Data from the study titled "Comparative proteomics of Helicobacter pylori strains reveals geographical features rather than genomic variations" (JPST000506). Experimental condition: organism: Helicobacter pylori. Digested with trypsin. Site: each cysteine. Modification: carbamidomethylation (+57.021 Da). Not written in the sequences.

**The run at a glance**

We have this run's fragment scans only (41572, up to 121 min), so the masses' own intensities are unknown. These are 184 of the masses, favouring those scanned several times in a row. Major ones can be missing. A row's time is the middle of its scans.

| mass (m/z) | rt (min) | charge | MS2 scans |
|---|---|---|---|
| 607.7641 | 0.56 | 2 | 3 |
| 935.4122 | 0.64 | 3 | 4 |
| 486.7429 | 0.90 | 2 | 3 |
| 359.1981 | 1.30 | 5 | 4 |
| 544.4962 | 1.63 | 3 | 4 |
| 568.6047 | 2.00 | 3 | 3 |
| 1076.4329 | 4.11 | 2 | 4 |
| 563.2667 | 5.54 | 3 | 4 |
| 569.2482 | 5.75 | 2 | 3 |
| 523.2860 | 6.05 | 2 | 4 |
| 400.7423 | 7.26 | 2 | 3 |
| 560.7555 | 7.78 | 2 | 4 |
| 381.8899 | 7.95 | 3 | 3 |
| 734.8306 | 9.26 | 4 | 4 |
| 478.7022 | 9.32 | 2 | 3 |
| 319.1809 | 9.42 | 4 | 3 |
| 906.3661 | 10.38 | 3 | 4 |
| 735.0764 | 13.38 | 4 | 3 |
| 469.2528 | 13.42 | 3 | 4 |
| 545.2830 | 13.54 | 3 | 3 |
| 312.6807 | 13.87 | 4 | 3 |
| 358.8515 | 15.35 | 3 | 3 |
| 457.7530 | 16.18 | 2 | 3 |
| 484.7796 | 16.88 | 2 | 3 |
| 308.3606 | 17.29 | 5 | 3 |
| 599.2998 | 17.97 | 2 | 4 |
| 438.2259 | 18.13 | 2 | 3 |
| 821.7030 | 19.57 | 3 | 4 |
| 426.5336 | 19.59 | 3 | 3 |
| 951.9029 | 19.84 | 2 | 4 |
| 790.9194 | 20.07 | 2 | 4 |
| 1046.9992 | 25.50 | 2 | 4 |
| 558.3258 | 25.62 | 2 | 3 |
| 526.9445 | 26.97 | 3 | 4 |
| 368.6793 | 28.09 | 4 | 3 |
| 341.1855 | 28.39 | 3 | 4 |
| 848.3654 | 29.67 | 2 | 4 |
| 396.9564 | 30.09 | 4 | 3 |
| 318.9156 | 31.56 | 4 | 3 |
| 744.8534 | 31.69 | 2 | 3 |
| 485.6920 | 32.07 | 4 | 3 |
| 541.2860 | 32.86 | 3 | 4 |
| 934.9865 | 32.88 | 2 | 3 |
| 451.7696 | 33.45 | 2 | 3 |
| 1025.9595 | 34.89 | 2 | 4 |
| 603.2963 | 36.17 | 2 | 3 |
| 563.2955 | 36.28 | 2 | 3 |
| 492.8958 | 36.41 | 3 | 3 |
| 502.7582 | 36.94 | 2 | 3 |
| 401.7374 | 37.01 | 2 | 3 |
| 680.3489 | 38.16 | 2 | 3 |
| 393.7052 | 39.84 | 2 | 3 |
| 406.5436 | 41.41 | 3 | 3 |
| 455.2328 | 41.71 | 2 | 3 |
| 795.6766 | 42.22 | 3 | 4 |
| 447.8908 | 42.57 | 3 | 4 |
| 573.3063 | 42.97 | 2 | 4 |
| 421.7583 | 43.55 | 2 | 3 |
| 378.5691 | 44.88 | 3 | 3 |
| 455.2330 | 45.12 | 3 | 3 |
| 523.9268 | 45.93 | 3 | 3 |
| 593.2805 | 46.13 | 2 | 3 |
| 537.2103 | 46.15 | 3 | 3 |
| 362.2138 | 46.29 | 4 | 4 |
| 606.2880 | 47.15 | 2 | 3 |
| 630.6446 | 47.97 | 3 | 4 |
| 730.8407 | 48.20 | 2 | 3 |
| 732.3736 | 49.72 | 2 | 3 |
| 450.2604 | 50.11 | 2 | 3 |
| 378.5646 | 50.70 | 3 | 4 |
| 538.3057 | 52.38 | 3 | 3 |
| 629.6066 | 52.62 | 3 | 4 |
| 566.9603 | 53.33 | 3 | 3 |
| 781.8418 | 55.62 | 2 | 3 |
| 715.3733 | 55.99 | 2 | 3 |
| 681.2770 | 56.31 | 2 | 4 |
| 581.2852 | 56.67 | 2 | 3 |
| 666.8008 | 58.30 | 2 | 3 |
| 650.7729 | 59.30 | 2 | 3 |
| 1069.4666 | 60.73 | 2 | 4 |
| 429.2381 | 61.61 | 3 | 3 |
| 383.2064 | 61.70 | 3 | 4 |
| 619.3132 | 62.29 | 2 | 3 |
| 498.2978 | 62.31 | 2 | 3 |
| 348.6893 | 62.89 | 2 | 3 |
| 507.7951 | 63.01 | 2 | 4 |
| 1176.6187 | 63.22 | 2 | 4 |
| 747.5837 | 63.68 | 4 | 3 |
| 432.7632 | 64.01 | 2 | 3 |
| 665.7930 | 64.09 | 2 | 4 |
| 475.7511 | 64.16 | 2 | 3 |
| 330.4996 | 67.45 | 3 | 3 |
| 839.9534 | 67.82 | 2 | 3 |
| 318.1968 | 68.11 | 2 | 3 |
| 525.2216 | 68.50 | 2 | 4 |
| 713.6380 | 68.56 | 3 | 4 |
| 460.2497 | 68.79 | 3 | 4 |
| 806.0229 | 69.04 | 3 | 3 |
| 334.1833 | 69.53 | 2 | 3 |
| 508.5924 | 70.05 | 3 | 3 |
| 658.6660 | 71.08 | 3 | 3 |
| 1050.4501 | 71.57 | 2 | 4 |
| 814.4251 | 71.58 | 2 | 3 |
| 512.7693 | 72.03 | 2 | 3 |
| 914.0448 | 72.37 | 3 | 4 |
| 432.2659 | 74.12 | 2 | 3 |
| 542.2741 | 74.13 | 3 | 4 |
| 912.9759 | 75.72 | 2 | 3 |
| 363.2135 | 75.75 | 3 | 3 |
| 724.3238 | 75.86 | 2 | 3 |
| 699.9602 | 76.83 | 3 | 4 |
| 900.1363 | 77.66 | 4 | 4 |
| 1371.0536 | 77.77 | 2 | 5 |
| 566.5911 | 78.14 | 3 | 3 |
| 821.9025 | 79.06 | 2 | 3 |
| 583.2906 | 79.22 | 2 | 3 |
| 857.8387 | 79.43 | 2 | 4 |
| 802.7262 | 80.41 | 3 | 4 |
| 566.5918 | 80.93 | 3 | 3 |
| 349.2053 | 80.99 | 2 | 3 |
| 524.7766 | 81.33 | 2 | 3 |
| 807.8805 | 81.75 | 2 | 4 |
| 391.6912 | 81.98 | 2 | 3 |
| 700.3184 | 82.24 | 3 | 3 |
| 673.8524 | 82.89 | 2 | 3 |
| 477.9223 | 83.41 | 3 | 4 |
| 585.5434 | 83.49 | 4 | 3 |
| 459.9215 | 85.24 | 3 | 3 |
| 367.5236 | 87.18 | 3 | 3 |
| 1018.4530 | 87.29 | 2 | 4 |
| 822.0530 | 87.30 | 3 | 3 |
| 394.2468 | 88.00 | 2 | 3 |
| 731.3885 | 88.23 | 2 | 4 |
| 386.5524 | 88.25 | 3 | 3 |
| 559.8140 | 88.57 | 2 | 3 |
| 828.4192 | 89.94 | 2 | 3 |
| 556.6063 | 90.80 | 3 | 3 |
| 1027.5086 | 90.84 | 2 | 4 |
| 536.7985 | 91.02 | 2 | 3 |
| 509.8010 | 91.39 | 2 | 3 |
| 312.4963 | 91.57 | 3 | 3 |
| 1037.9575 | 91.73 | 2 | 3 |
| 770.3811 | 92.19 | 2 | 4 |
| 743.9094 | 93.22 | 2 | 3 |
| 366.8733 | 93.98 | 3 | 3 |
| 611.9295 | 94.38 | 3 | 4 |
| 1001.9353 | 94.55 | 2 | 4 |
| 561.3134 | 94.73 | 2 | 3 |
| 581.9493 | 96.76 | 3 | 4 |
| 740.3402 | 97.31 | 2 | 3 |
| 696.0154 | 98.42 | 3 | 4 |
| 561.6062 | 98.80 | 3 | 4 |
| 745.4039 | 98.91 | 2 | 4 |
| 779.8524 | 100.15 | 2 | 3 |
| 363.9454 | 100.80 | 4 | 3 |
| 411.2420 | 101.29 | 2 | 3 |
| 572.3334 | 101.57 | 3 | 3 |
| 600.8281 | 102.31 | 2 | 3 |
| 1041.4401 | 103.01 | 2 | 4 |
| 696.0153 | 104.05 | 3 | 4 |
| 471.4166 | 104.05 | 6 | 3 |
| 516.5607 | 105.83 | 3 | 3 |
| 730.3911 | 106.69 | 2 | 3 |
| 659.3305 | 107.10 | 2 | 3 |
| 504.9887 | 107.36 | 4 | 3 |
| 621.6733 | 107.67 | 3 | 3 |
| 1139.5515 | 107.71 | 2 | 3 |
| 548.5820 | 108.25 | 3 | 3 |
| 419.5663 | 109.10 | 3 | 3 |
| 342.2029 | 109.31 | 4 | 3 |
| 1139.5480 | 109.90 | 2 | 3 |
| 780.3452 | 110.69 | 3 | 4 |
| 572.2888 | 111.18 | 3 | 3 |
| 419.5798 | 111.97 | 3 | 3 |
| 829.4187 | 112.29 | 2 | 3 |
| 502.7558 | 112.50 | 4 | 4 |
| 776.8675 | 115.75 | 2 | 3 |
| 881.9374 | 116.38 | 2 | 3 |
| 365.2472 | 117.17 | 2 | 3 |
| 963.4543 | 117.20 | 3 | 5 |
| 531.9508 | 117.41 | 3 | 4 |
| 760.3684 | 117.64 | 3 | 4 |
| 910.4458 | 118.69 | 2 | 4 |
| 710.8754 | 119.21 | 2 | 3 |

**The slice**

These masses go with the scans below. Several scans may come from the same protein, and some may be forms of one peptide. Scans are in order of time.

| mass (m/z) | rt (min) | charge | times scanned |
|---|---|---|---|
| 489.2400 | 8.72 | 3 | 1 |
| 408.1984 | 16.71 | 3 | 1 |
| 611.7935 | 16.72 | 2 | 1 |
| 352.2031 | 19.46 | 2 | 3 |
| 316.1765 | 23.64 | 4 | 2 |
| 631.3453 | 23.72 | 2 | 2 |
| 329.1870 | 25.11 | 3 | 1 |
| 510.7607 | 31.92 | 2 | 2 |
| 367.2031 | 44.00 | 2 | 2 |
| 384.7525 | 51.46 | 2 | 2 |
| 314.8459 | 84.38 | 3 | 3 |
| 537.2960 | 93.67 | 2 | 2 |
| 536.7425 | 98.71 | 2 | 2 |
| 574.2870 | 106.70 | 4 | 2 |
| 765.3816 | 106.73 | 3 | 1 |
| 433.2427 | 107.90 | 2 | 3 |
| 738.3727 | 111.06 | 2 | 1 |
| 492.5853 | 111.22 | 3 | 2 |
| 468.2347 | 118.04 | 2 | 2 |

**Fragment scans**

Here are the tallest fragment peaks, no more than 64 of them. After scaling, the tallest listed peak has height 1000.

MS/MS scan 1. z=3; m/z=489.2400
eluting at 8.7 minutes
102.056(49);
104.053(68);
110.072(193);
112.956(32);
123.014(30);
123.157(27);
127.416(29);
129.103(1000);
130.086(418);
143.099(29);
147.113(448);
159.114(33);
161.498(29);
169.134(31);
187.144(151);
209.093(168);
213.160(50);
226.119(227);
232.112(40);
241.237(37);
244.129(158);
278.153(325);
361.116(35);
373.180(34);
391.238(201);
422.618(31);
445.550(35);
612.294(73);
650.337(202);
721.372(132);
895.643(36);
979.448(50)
Assignment: DKDKEEACVLMK - 0.99
Source protein: Carbamoyl phosphate synthase large chain (carB, Q9ZKT2)
Fragment ions: y1 at 147.113 | y2 at 278.153 | y3 at 391.238 | y5 at 650.337 | y6 at 721.372 | b2 at 244.129 | y1-H2O at 129.103 | y1-NH3 at 130.086 | b2-H2O at 226.119 | internal VL at 213.160 | internal EAC at 361.116 | imm E at 102.056 | imm M at 104.053

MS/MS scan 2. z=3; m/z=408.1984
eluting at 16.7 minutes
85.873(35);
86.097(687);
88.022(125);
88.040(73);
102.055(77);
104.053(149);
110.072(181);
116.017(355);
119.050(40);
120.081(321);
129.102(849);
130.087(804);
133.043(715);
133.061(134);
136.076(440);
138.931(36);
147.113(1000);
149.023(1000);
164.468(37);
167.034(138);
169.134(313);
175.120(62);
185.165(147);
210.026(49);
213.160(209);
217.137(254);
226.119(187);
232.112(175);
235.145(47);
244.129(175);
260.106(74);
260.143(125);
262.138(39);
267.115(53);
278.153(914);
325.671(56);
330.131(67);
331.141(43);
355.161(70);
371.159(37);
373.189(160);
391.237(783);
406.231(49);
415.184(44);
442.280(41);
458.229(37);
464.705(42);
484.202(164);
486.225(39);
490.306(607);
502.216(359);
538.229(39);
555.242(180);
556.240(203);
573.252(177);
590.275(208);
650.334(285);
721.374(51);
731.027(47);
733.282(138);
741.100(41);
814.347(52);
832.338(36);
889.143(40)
Compared with scan 1, this peptide measures about 243.12 Da lighter. The peaks in common include that scan's b2, y1, y2, y3, y5 and y6.
Assignment: DKEEACVLMK - 0.99
Source protein: Carbamoyl phosphate synthase large chain (carB, Q9ZKT2)
Fragment ions: y1 at 147.113 | y2 at 278.153 | y3 at 391.237 | y4 at 490.306 | y5 at 650.334 | y5++ at 325.671 | y6 at 721.374 | b2 at 244.129 | b4 at 502.216 | b5 at 573.252 | b6 at 733.282 | y1-H2O at 129.102 | y1-NH3 at 130.087 | y2-H2O at 260.143 | b2-H2O at 226.119 | b3-H2O at 355.161 | b4-H2O at 484.202 | b5-H2O at 555.242 | b7-H2O at 814.347 | b8-NH3++ at 464.705 | a1 at 88.040 | internal VL-CO at 185.165 | internal VL at 213.160 | internal CV-CO at 232.112 | internal CV at 260.106 | internal EEA at 330.131 | internal ACV at 331.141 | internal CVL at 373.189 | imm L/I at 86.097 | imm E at 102.055 | imm M at 104.053 | imm C(cam) at 133.043

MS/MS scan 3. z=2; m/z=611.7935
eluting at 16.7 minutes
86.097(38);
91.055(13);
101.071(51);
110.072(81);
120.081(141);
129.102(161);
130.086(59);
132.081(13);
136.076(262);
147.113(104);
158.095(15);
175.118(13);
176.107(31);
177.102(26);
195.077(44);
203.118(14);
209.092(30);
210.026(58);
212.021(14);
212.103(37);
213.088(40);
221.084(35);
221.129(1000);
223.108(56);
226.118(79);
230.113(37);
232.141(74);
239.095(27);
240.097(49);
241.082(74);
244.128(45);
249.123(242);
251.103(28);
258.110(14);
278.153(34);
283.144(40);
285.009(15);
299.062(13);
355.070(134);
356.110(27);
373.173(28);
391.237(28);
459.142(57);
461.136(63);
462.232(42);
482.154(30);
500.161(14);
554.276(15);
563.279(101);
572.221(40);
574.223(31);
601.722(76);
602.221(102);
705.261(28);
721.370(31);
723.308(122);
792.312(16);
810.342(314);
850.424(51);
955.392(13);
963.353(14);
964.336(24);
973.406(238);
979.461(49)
Same neutral mass as scan 2, in a different charge state and at about the same time. Recurring here: scan 2's b2, y1, y2, y3 and y6.
Assignment: DKEEACVLMK - 0.90
Source protein: Carbamoyl phosphate synthase large chain (carB, Q9ZKT2)
Fragment ions: y1 at 147.113 | y2 at 278.153 | y3 at 391.237 | y6 at 721.370 | y7 at 850.424 | y8 at 979.461 | y9++ at 554.276 | b2 at 244.128 | b3 at 373.173 | y1-H2O at 129.102 | y1-NH3 at 130.086 | b2-H2O at 226.118 | imm L/I at 86.097

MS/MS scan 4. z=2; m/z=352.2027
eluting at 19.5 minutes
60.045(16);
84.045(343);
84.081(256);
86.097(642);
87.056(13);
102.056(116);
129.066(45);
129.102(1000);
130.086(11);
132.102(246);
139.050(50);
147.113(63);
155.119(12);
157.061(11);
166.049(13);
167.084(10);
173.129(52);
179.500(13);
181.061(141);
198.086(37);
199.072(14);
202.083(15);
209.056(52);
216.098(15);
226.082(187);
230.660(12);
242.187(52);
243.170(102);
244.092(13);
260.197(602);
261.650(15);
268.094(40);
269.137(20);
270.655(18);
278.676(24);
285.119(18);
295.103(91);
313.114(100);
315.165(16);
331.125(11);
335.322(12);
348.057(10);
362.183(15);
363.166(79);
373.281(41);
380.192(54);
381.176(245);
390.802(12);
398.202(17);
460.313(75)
Assignment: ADGSIIK - 0.90
Source protein: Restriction endonuclease subunit S (BIZ48_02090, A0A1Q9JAG9)
Fragment ions: y1 at 147.113 | y2 at 260.197 | y3 at 373.281 | y4 at 460.313 | y4++ at 230.660 | b3 at 244.092 | b4 at 331.125 | y1-H2O at 129.102 | y1-NH3 at 130.086 | y2-H2O at 242.187 | y2-NH3 at 243.170 | b3-H2O at 226.082 | b4-H2O at 313.114 | a3 at 216.098 | imm S at 60.045 | imm K-NH3 at 84.081 | imm L/I at 86.097

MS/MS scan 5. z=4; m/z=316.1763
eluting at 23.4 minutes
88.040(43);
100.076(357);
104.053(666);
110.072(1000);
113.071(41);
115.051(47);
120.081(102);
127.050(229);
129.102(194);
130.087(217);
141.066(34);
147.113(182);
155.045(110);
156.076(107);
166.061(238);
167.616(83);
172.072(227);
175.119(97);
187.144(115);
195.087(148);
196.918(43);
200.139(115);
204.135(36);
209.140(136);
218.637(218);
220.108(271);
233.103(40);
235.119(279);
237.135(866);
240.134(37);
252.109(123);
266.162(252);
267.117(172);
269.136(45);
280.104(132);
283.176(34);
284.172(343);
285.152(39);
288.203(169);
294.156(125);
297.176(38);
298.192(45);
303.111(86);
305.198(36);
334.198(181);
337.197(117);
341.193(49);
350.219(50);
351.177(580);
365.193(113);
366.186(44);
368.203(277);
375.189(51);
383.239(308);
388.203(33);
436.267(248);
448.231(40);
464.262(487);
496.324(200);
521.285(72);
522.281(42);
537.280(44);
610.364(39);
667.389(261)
Assignment: VHGGIMGNIVHK - 0.99
Source protein: Carboxylate transporter (CV728_06330, A0A518YGE0)
Fragment ions: y1 at 147.113 | y2 at 284.172 | y3 at 383.239 | y4 at 496.324 | y5 at 610.364 | y6 at 667.389 | y6++ at 334.198 | b2 at 237.135 | b3 at 294.156 | b4 at 351.177 | b5 at 464.262 | y1-H2O at 129.102 | y1-NH3 at 130.087 | y5-NH3++ at 297.176 | a2 at 209.140 | a3 at 266.162 | a5 at 436.267 | internal GG at 115.051 | internal GN at 172.072 | internal HG at 195.087 | internal HGG at 252.109 | internal MGN at 303.111 | internal IVH at 350.219 | internal HGGI at 365.193 | imm M at 104.053 | imm H at 110.072

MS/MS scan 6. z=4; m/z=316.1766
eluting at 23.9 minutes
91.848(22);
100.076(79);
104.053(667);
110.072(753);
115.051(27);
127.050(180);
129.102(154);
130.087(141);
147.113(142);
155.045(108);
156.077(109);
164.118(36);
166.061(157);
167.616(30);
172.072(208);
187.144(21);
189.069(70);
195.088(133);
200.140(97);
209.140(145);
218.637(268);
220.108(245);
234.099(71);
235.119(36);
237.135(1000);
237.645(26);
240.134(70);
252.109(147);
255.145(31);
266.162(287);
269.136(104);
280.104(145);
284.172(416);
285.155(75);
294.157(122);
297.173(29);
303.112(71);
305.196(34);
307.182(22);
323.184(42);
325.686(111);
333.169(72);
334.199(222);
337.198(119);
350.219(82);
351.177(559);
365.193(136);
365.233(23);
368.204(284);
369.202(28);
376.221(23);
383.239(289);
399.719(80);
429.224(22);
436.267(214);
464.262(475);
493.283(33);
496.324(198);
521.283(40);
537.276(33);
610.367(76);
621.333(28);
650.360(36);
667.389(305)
The same precursor as scan 5. Shared peaks include that scan's b5, y1, y2, y3, y4, y5, y6 and y6++.
Assignment: VHGGIMGNIVHK - 0.99
Source protein: Carboxylate transporter (CV728_06330, A0A518YGE0)
Fragment ions: y1 at 147.113 | y2 at 284.172 | y3 at 383.239 | y4 at 496.324 | y5 at 610.367 | y6 at 667.389 | y6++ at 334.199 | y7++ at 399.719 | b2 at 237.135 | b3 at 294.157 | b4 at 351.177 | b5 at 464.262 | y1-H2O at 129.102 | y1-NH3 at 130.087 | y5-NH3++ at 297.173 | y6-NH3 at 650.360 | y6-NH3++ at 325.686 | b4-H2O at 333.169 | a2 at 209.140 | a3 at 266.162 | a4 at 323.184 | a5 at 436.267 | internal GG at 115.051 | internal GN at 172.072 | internal MG at 189.069 | internal HG at 195.088 | internal HGG at 252.109 | internal GNI at 285.155 | internal MGN at 303.112 | internal IVH at 350.219 | internal HGGI at 365.193 | imm M at 104.053 | imm H at 110.072

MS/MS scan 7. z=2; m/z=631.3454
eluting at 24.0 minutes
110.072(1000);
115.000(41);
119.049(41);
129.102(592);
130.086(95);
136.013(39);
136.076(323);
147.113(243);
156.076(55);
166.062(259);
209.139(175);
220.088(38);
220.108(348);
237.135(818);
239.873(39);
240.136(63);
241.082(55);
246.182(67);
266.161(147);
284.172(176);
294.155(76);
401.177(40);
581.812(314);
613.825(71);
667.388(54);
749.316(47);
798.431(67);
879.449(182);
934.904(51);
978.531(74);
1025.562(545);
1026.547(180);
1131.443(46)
Same neutral mass as scan 5, in a different charge state. Shared peaks include scan 5's b2, b3, y1, y2 and y6.
Assignment: VHGGIMGNIVHK - 0.99
Source protein: Carboxylate transporter (CV728_06330, A0A518YGE0)
Fragment ions: y1 at 147.113 | y2 at 284.172 | y6 at 667.388 | y7 at 798.431 | y10 at 1025.562 | y11++ at 581.812 | b2 at 237.135 | b3 at 294.155 | b9 at 879.449 | y1-H2O at 129.102 | y1-NH3 at 130.086 | a2 at 209.139 | a3 at 266.161 | imm H at 110.072

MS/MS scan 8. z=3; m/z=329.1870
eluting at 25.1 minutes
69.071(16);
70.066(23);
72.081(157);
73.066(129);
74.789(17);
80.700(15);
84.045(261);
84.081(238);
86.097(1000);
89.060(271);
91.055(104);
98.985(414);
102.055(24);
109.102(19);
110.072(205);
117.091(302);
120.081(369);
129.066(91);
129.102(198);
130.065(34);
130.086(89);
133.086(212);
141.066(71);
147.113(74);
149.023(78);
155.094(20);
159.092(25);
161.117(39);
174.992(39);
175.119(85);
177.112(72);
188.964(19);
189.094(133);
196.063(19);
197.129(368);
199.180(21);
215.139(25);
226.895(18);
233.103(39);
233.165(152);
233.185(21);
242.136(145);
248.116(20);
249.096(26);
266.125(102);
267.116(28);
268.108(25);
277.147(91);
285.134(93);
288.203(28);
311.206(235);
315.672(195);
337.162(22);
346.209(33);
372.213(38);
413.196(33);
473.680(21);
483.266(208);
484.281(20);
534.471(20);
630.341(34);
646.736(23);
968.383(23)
Assignment: ELLFHQAK - 0.99
Source protein: Ribonuclease R (rnr, A0A3N5CX88)
Fragment ions: y1 at 147.113 | y3 at 346.209 | y4 at 483.266 | y4++ at 242.136 | y5 at 630.341 | y5++ at 315.672 | y6++ at 372.213 | y1-H2O at 129.102 | y1-NH3 at 130.086 | a1 at 102.055 | a2 at 215.139 | internal HQA at 337.162 | imm E-H2O at 84.045 | imm K-NH3 at 84.081 | imm L/I at 86.097 | imm H at 110.072 | imm F at 120.081

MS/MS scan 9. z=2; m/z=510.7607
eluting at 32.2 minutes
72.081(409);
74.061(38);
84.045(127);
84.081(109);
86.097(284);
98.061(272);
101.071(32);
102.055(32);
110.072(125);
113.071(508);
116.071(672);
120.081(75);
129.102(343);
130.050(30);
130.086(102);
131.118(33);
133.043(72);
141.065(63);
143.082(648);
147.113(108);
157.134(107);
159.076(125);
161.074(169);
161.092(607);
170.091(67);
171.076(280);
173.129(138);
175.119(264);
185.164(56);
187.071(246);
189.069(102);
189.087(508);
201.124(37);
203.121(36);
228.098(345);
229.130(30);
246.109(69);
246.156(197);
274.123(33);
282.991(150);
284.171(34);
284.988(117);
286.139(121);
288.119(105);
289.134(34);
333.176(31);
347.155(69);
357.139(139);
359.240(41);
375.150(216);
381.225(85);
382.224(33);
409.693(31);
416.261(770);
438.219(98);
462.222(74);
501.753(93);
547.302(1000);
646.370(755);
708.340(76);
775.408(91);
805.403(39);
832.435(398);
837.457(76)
Assignment: STGEVMGIAR - 0.99
Source protein: Carbamoyl phosphate synthase large chain (carB, Q9ZKT2)
Fragment ions: y1 at 175.119 | y2 at 246.156 | y3 at 359.240 | y4 at 416.261 | y5 at 547.302 | y6 at 646.370 | y7 at 775.408 | y8 at 832.435 | b2 at 189.087 | b3 at 246.109 | b4 at 375.150 | y2-NH3 at 229.130 | b2-H2O at 171.076 | b3-H2O at 228.098 | b4-H2O at 357.139 | a2 at 161.092 | a4 at 347.155 | parent-H2O++ at 501.753 | internal TG-H2O at 141.065 | internal TG at 159.076 | internal MG-CO at 161.074 | internal GE at 187.071 | internal MG at 189.069 | internal GEV at 286.139 | internal TGE at 288.119 | imm V at 72.081 | imm T at 74.061 | imm E-H2O at 84.045 | imm L/I at 86.097 | imm E at 102.055

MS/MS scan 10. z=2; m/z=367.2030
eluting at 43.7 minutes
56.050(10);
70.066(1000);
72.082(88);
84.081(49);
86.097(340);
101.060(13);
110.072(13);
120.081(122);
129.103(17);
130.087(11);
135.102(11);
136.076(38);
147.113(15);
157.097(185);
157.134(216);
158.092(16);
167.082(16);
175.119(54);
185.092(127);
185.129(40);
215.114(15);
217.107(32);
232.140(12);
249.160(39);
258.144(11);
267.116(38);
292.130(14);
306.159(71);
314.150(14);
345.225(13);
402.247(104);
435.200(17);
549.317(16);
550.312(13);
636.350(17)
Assignment: PSFGLGR - 0.99
Source protein: Phosphogluconate dehydratase (edd, P56111)
Fragment ions: y1 at 175.119 | y2 at 232.140 | y3 at 345.225 | y4 at 402.247 | y5 at 549.317 | y6 at 636.350 | b2 at 185.092 | y1-NH3 at 158.092 | y2-NH3 at 215.114 | b2-H2O at 167.082 | b3-H2O at 314.150 | a2 at 157.097 | internal SFG at 292.130 | imm P at 70.066 | imm L/I at 86.097 | imm F at 120.081

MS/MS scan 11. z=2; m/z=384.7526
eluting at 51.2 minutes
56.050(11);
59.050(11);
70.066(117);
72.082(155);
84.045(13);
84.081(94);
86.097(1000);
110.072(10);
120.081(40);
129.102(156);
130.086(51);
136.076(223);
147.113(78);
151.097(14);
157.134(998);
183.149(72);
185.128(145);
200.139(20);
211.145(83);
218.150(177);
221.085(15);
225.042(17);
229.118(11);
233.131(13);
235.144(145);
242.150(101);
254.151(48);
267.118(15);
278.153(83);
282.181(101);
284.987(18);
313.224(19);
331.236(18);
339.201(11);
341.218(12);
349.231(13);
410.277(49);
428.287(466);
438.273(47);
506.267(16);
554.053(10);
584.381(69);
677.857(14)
Assignment: ALGVPLAK - 0.99
Source protein: Carbamoyl phosphate synthase large chain (carB, Q9ZKT2)
Fragment ions: y1 at 147.113 | y2 at 218.150 | y3 at 331.236 | y4 at 428.287 | y6 at 584.381 | y7++ at 349.231 | b2 at 185.128 | b3 at 242.150 | b4 at 341.218 | b5 at 438.273 | y1-H2O at 129.102 | y1-NH3 at 130.086 | y2-H2O at 200.139 | y3-H2O at 313.224 | y4-H2O at 410.277 | a2 at 157.134 | internal PL-CO at 183.149 | internal PL at 211.145 | internal GVP at 254.151 | internal PLA at 282.181 | imm P at 70.066 | imm V at 72.082 | imm K-NH3 at 84.081 | imm L/I at 86.097

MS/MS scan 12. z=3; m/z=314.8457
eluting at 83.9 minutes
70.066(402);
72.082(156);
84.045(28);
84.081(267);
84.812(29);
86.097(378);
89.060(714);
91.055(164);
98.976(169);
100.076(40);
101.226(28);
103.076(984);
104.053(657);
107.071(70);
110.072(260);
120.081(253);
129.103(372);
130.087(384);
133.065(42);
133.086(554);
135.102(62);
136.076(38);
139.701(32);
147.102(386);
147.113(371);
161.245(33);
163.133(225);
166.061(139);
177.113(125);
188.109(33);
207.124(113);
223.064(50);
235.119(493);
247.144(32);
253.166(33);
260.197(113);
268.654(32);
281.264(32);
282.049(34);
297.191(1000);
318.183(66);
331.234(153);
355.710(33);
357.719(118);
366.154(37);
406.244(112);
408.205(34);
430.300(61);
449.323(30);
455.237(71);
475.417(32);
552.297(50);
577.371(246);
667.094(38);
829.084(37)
Assignment: MPHFVALK - 0.99
Source protein: Carbamoyl phosphate synthase large chain (carB, Q9ZKT2)
Fragment ions: y1 at 147.113 | y2 at 260.197 | y3 at 331.234 | y4 at 430.300 | y5 at 577.371 | y6++ at 357.719 | y7++ at 406.244 | b3 at 366.154 | y1-H2O at 129.103 | y1-NH3 at 130.087 | internal FVA at 318.183 | internal HFVA at 455.237 | internal PHFVA at 552.297 | imm P at 70.066 | imm V at 72.082 | imm K-NH3 at 84.081 | imm L/I at 86.097 | imm M at 104.053 | imm H at 110.072 | imm F at 120.081

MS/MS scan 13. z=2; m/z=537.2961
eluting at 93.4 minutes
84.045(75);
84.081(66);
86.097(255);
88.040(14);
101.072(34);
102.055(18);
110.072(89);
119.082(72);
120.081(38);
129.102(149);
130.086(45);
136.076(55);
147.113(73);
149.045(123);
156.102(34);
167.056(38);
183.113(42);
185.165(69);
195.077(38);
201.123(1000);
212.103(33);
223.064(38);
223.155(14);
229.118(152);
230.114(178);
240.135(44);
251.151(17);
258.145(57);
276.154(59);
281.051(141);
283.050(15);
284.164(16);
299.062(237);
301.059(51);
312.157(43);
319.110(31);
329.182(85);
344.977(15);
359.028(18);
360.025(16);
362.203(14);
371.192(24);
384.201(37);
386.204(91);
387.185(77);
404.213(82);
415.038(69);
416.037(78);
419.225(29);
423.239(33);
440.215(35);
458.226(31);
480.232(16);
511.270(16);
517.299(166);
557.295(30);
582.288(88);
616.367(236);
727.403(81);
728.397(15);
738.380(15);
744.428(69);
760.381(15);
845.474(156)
Assignment: DITQVIQEK - 0.99
Source protein: Carboxylate transporter (CV728_06330, A0A518YGE0)
Fragment ions: y1 at 147.113 | y2 at 276.154 | y3 at 404.213 | y4 at 517.299 | y5 at 616.367 | y6 at 744.428 | y7 at 845.474 | y7++ at 423.239 | b2 at 229.118 | b4 at 458.226 | b5 at 557.295 | y1-H2O at 129.102 | y1-NH3 at 130.086 | y2-H2O at 258.145 | y3-H2O at 386.204 | y3-NH3 at 387.185 | y6-NH3 at 727.403 | b3-H2O at 312.157 | b4-H2O at 440.215 | a1 at 88.040 | a2 at 201.123 | internal TQ-H2O at 212.103 | internal TQ at 230.114 | internal TQV at 329.182 | internal IQE at 371.192 | imm E-H2O at 84.045 | imm K-NH3 at 84.081 | imm L/I at 86.097 | imm Q at 101.072 | imm E at 102.055

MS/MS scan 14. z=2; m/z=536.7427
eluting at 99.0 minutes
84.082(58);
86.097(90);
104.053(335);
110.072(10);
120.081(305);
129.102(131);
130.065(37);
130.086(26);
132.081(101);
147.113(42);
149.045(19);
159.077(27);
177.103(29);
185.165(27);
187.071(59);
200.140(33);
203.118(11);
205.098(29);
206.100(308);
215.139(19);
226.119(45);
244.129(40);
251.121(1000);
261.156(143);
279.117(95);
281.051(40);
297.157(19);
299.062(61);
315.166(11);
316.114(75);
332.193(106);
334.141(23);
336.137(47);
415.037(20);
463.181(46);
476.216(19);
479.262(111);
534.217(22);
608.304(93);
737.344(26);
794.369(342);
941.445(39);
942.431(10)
Assignment: MFGEEFANK - 0.99
Source protein: Putative inner membrane protein (BCM300_01360, A0A1V3AKG3)
Fragment ions: y1 at 147.113 | y2 at 261.156 | y3 at 332.193 | y4 at 479.262 | y5 at 608.304 | y6 at 737.344 | y7 at 794.369 | y8 at 941.445 | b2 at 279.117 | b3 at 336.137 | y1-H2O at 129.102 | y1-NH3 at 130.086 | y2-NH3 at 244.129 | y3-NH3 at 315.166 | a2 at 251.121 | internal GE-CO at 159.077 | internal FG-CO at 177.103 | internal GE at 187.071 | internal FG at 205.098 | internal GEE at 316.114 | internal FGE at 334.141 | internal FGEE at 463.181 | imm K-NH3 at 84.082 | imm M at 104.053 | imm F at 120.081

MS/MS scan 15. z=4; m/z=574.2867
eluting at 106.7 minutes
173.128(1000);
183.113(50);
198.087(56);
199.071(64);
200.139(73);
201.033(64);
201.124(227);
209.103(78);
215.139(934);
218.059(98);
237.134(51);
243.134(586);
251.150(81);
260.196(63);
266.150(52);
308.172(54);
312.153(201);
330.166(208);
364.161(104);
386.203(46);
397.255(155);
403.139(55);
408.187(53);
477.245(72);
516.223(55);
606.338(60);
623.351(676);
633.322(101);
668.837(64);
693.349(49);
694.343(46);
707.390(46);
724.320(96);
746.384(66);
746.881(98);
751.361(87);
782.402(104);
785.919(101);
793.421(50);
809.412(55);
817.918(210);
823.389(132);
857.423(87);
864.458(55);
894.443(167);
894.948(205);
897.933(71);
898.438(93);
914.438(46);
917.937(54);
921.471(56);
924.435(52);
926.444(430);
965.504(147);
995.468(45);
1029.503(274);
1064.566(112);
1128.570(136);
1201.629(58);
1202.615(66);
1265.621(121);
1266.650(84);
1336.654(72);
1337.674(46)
Assignment: IESLGCANIAHVTASM(ox)PEHLK - 0.99
Source protein: Phosphogluconate dehydratase (edd, P56111)
Fragment ions: y2 at 260.196 | y3 at 397.255 | y5 at 623.351 | y7 at 857.423 | y10 at 1128.570 | y12 at 1336.654 | y12++ at 668.837 | y14++ at 782.402 | y15++ at 817.918 | y16++ at 897.933 | y17++ at 926.444 | b2 at 243.134 | b3 at 330.166 | b10 at 1029.503 | b12 at 1265.621 | b12++ at 633.322 | y7-CH4SO at 793.421 | y8-CH4SO at 864.458 | y9-CH4SO at 965.504 | y10-CH4SO at 1064.566 | y11-CH4SO at 1201.629 | y15-CH4SO++ at 785.919 | y15-NH3++ at 809.412 | y17-CH4SO++ at 894.443 | y17-NH3++ at 917.937 | b3-H2O at 312.153 | a2 at 215.139 | internal SL-CO at 173.128 | internal SL-H2O at 183.113 | internal SL at 201.124 | internal AH at 209.103 | internal GC at 218.059 | internal HV at 237.134 | internal HL at 251.150 | internal AHV at 308.172 | internal PEH at 364.161 | internal GCAN at 403.139 | internal PEHL at 477.245 | y17-CH4SO++ isotope at 894.948 | y16++ isotope at 898.438

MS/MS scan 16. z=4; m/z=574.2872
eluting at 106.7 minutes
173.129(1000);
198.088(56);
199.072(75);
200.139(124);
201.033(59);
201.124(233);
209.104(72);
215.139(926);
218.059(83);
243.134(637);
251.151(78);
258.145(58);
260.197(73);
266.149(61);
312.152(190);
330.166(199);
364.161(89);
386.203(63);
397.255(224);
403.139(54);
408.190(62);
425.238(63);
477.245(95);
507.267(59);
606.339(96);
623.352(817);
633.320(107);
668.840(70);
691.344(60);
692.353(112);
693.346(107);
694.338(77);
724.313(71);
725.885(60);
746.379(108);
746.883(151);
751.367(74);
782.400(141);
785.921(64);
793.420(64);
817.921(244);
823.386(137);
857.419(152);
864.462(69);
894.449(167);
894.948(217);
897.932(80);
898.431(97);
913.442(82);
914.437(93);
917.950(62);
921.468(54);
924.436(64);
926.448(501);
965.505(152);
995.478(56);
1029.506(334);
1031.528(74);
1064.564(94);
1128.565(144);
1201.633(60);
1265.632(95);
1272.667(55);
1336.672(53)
Same precursor as scan 15 and at about the same time. The peaks in common include scan 15's y7, y10, y12, y12++, y14++, y15++, y16++ and y17++.
Assignment: IESLGCANIAHVTASM(ox)PEHLK - 0.99
Source protein: Phosphogluconate dehydratase (edd, P56111)
Fragment ions: y2 at 260.197 | y3 at 397.255 | y5 at 623.352 | y7 at 857.419 | y10 at 1128.565 | y12 at 1336.672 | y12++ at 668.840 | y14++ at 782.400 | y15++ at 817.921 | y16++ at 897.932 | y17++ at 926.448 | b2 at 243.134 | b3 at 330.166 | b10 at 1029.506 | b12 at 1265.632 | b12++ at 633.320 | y7-CH4SO at 793.420 | y8-CH4SO at 864.462 | y9-CH4SO at 965.505 | y11-CH4SO at 1201.633 | y12-CH4SO at 1272.667 | y15-CH4SO++ at 785.921 | y17-CH4SO++ at 894.449 | b3-H2O at 312.152 | b4-H2O at 425.238 | a2 at 215.139 | internal SL-CO at 173.129 | internal SL at 201.124 | internal AH at 209.104 | internal GC at 218.059 | internal HL at 251.151 | internal SLG at 258.145 | internal PEH at 364.161 | internal GCAN at 403.139 | internal PEHL at 477.245 | y17-CH4SO++ isotope at 894.948 | y16++ isotope at 898.431

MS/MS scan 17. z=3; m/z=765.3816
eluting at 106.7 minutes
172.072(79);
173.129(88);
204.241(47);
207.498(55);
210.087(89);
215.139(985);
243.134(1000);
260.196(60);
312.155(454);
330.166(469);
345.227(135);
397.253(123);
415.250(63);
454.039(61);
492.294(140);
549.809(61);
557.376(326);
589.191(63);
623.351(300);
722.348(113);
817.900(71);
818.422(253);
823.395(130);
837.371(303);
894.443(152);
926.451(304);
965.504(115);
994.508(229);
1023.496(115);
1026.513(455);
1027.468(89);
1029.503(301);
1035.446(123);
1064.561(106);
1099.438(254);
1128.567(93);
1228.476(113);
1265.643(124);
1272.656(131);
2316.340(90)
The same neutral mass as scan 16, in a different charge state and at about the same time. Recurring here: that scan's b3, b10, b12, y2, y3, y5, y10 and y17++.
Assignment: IESLGCANIAHVTASM(ox)PEHLK - 0.90
Source protein: Phosphogluconate dehydratase (edd, P56111)
Fragment ions: y2 at 260.196 | y3 at 397.253 | y5 at 623.351 | y10 at 1128.567 | y17++ at 926.451 | y19++ at 1026.513 | b2 at 243.134 | b3 at 330.166 | b10 at 1029.503 | b12 at 1265.643 | y9-CH4SO at 965.504 | y17-CH4SO++ at 894.443 | y19-CH4SO++ at 994.508 | b3-H2O at 312.155 | a2 at 215.139

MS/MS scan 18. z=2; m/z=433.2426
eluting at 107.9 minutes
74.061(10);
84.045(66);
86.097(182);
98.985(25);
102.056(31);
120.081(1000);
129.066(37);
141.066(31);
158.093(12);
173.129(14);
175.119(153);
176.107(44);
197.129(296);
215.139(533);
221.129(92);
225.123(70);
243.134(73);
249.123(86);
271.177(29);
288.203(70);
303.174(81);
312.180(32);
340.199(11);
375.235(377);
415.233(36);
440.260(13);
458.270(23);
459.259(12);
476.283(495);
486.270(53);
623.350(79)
Assignment: ELFTSLR - 0.99
Source protein: Phosphogluconate dehydratase (edd, P56111)
Fragment ions: y1 at 175.119 | y2 at 288.203 | y3 at 375.235 | y4 at 476.283 | y5 at 623.350 | y5++ at 312.180 | b2 at 243.134 | y1-NH3 at 158.093 | y2-NH3 at 271.177 | y4-H2O at 458.270 | y4-NH3 at 459.259 | y5-H2O++ at 303.174 | b2-H2O at 225.123 | a1 at 102.056 | a2 at 215.139 | internal FT-CO at 221.129 | internal FT at 249.123 | imm T at 74.061 | imm E-H2O at 84.045 | imm L/I at 86.097 | imm F at 120.081

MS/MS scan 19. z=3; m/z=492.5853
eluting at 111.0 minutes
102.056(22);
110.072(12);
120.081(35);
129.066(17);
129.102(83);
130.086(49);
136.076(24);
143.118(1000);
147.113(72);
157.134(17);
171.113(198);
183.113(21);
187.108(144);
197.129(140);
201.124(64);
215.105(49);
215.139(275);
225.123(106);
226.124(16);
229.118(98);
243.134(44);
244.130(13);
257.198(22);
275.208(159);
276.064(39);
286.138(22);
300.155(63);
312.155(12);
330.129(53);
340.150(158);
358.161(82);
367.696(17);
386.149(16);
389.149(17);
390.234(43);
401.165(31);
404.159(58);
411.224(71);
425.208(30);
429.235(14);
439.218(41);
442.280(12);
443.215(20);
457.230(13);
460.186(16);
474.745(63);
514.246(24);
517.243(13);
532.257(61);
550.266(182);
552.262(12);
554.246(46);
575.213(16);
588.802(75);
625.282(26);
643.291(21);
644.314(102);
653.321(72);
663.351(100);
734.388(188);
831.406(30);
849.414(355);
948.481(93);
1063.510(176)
Assignment: AVELDVDAICDKK - 0.99
Source protein: Carbamoyl phosphate synthase large chain (carB, Q9ZKT2)
Fragment ions: y1 at 147.113 | y2 at 275.208 | y3 at 390.234 | y4 at 550.266 | y5 at 663.351 | y6 at 734.388 | y6++ at 367.696 | y7 at 849.414 | y7++ at 425.208 | y8 at 948.481 | y8++ at 474.745 | y9 at 1063.510 | y9++ at 532.257 | y10++ at 588.802 | y11++ at 653.321 | b2 at 171.113 | b3 at 300.155 | y1-H2O at 129.102 | y1-NH3 at 130.086 | y2-H2O at 257.198 | y3-NH3++ at 187.108 | y7-H2O at 831.406 | y11-H2O++ at 644.314 | a2 at 143.118 | internal VE-CO at 201.124 | internal EL-CO at 215.139 | internal EL-H2O at 225.123 | internal VE at 229.118 | internal EL at 243.134 | internal DK at 244.130 | internal CD at 276.064 | internal VDA at 286.138 | internal DVD at 330.129 | internal ELD-H2O at 340.150 | internal ELD at 358.161 | internal ICD at 389.149 | internal DVDA at 401.165 | internal CDK at 404.159 | internal LDVD at 443.215 | internal VELD at 457.230 | internal DAIC at 460.186 | internal ICDK at 517.243 | imm E at 102.056

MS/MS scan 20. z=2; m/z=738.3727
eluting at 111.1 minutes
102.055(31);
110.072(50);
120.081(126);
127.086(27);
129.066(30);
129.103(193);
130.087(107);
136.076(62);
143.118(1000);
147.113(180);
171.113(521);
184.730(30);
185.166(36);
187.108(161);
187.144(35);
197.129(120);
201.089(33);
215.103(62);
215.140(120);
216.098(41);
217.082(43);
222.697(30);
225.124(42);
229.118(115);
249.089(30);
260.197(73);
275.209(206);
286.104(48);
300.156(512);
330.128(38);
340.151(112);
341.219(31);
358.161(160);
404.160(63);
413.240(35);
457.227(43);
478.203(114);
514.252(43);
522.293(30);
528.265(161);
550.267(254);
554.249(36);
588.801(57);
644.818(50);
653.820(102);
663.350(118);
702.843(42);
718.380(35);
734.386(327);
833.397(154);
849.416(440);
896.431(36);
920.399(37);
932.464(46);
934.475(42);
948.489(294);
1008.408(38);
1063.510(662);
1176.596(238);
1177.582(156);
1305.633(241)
The same neutral mass as scan 19, in a different charge state and at about the same time. Recurring here: scan 19's y2, y4, y5, y6, y7, y8, y9 and y10++.
Assignment: AVELDVDAICDKK - 0.99
Source protein: Carbamoyl phosphate synthase large chain (carB, Q9ZKT2)
Fragment ions: y1 at 147.113 | y2 at 275.209 | y4 at 550.267 | y5 at 663.350 | y6 at 734.386 | y7 at 849.416 | y8 at 948.489 | y9 at 1063.510 | y10 at 1176.596 | y10++ at 588.801 | y11 at 1305.633 | b2 at 171.113 | b3 at 300.156 | b4 at 413.240 | b5 at 528.265 | y1-H2O at 129.103 | y1-NH3 at 130.087 | a2 at 143.118 | internal DV-CO at 187.108 | internal DV at 215.103 | internal VE at 229.118 | internal DVD at 330.128 | internal ELD-H2O at 340.151 | internal ELD at 358.161 | internal CDK at 404.160 | internal VELD at 457.227 | imm E at 102.055

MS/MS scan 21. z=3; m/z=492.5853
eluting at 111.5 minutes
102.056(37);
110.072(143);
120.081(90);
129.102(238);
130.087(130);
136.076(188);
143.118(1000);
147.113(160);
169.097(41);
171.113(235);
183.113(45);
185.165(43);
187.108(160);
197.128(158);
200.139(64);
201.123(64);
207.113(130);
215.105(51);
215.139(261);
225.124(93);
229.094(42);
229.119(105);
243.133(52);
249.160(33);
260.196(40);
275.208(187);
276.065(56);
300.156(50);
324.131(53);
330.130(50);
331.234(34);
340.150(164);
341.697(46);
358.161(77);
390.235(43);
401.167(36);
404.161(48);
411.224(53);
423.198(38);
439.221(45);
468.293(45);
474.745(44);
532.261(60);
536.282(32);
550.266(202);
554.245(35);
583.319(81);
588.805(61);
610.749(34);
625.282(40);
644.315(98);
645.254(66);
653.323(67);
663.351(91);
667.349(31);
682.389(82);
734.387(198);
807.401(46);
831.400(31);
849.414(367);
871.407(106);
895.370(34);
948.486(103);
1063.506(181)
Same precursor as scan 19. The peaks in common include scan 19's y6, y7, y8, y8++, y9, y9++, y10++ and y11++.
Assignment: AVELDVDAICDKK - 0.99
Source protein: Carbamoyl phosphate synthase large chain (carB, Q9ZKT2)
Fragment ions: y1 at 147.113 | y2 at 275.208 | y3 at 390.235 | y4 at 550.266 | y5 at 663.351 | y6 at 734.387 | y7 at 849.414 | y8 at 948.486 | y8++ at 474.745 | y9 at 1063.506 | y9++ at 532.261 | y10++ at 588.805 | y11++ at 653.323 | b2 at 171.113 | b3 at 300.156 | y1-H2O at 129.102 | y1-NH3 at 130.087 | y3-NH3++ at 187.108 | y7-H2O at 831.400 | y11-H2O++ at 644.315 | a2 at 143.118 | internal VE-CO at 201.123 | internal DV at 215.105 | internal EL-CO at 215.139 | internal EL-H2O at 225.124 | internal VE at 229.119 | internal EL at 243.133 | internal CD at 276.065 | internal DVD at 330.130 | internal ELD-H2O at 340.150 | internal ELD at 358.161 | internal DVDA at 401.167 | internal CDK at 404.161 | imm E at 102.056

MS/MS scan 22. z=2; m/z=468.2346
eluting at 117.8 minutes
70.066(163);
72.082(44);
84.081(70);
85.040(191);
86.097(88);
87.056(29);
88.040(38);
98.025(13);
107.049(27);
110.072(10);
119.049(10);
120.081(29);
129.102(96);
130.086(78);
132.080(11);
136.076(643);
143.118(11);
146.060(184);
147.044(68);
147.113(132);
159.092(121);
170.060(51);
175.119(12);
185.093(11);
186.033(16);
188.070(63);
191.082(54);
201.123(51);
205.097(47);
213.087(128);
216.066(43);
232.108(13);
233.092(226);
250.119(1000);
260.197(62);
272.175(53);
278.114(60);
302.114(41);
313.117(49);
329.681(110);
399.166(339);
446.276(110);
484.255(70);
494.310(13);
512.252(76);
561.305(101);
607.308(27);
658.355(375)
Assignment: NYPDWIK - 0.90 / NYPDWLK - 0.05
Source protein: a variant or close relative of Phosphogluconate dehydratase (edd, P56111)
Fragment ions for the leading candidate: y1 at 147.113 | y2 at 260.197 | y3 at 446.276 | y4 at 561.305 | y5 at 658.355 | y5++ at 329.681 | b2 at 278.114 | y1-H2O at 129.102 | y1-NH3 at 130.086 | a1 at 87.056 | a2 at 250.119 | internal PD-CO at 185.093 | internal PD at 213.087 | internal DW at 302.114 | internal PDW at 399.166 | internal PDWI at 512.252 | imm P at 70.066 | imm K-NH3 at 84.081 | imm L/I at 86.097 | imm D at 88.040 | imm Y at 136.076 | imm W at 159.092

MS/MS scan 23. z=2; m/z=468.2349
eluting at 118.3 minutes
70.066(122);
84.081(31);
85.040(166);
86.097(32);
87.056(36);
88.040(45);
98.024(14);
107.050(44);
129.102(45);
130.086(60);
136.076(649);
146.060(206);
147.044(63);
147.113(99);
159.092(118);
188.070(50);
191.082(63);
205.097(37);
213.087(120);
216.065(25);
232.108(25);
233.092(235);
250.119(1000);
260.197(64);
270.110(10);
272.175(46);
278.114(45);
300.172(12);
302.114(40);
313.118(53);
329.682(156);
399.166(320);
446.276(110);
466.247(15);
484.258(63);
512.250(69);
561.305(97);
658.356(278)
Same precursor as scan 22. Shared peaks include that scan's b2, y1, y2, y3, y4, y5 and y5++.
Assignment: NYPDWIK - 0.90 / NYPDWLK - 0.05
Source protein: a variant or close relative of Phosphogluconate dehydratase (edd, P56111)
Fragment ions for the leading candidate: y1 at 147.113 | y2 at 260.197 | y3 at 446.276 | y4 at 561.305 | y5 at 658.356 | y5++ at 329.682 | b2 at 278.114 | y1-H2O at 129.102 | y1-NH3 at 130.086 | a1 at 87.056 | a2 at 250.119 | internal PD at 213.087 | internal WI-CO at 272.175 | internal WI at 300.172 | internal DW at 302.114 | internal PDW at 399.166 | internal PDWI at 512.250 | imm P at 70.066 | imm K-NH3 at 84.081 | imm L/I at 86.097 | imm D at 88.040 | imm Y at 136.076 | imm W at 159.092

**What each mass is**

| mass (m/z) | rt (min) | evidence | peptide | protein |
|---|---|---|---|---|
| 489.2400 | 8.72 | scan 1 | DKDKEEACVLMK | carB |
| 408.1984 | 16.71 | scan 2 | DKEEACVLMK | carB |
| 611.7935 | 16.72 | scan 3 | DKEEACVLMK | carB |
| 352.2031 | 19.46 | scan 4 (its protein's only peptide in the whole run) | ADGSIIK | Restriction endonuclease subunit S (A0A1Q9JAG9) (rests on one peptide) |
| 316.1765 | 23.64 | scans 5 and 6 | VHGGIMGNIVHK | Carboxylate transporter (A0A518YGE0) |
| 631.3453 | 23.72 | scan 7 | VHGGIMGNIVHK | Carboxylate transporter (A0A518YGE0) |
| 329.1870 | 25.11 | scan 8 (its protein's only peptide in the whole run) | ELLFHQAK | rnr (rests on one peptide) |
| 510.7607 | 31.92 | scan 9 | STGEVMGIAR | carB |
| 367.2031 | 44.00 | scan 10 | PSFGLGR | edd |
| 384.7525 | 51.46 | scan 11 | ALGVPLAK | carB |
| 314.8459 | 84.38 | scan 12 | MPHFVALK | carB |
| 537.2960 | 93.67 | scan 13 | DITQVIQEK | Carboxylate transporter (A0A518YGE0) |
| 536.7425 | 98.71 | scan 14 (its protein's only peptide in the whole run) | MFGEEFANK | Putative inner membrane protein (A0A1V3AKG3) (rests on one peptide) |
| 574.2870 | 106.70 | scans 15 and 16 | IESLGCANIAHVTASM(ox)PEHLK | edd |
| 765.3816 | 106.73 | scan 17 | IESLGCANIAHVTASM(ox)PEHLK | edd |
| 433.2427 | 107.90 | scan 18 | ELFTSLR | edd |
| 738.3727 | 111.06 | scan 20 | AVELDVDAICDKK | carB |
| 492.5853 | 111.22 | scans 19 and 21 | AVELDVDAICDKK | carB |
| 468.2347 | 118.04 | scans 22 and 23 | NYPDWIK | a variant or close relative of edd |

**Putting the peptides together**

- Scans 1, 2, 3, 9, 11, 12, 19, 20 and 21: 6 peptides of Carbamoyl phosphate synthase large chain (carB, Q9ZKT2). These scans cover residues 761-773, 857-864, 899-906, 928-937 and 966-977 of its 1085 residues.
- Scans 5, 6, 7 and 13: 2 peptides of Carboxylate transporter (CV728_06330, A0A518YGE0). These scans cover residues 210-221 and 224-232 of its 552 residues.
- Scans 10, 15, 16, 17, 18, 22 and 23: 4 peptides of Phosphogluconate dehydratase (edd, P56111) or of its close relatives.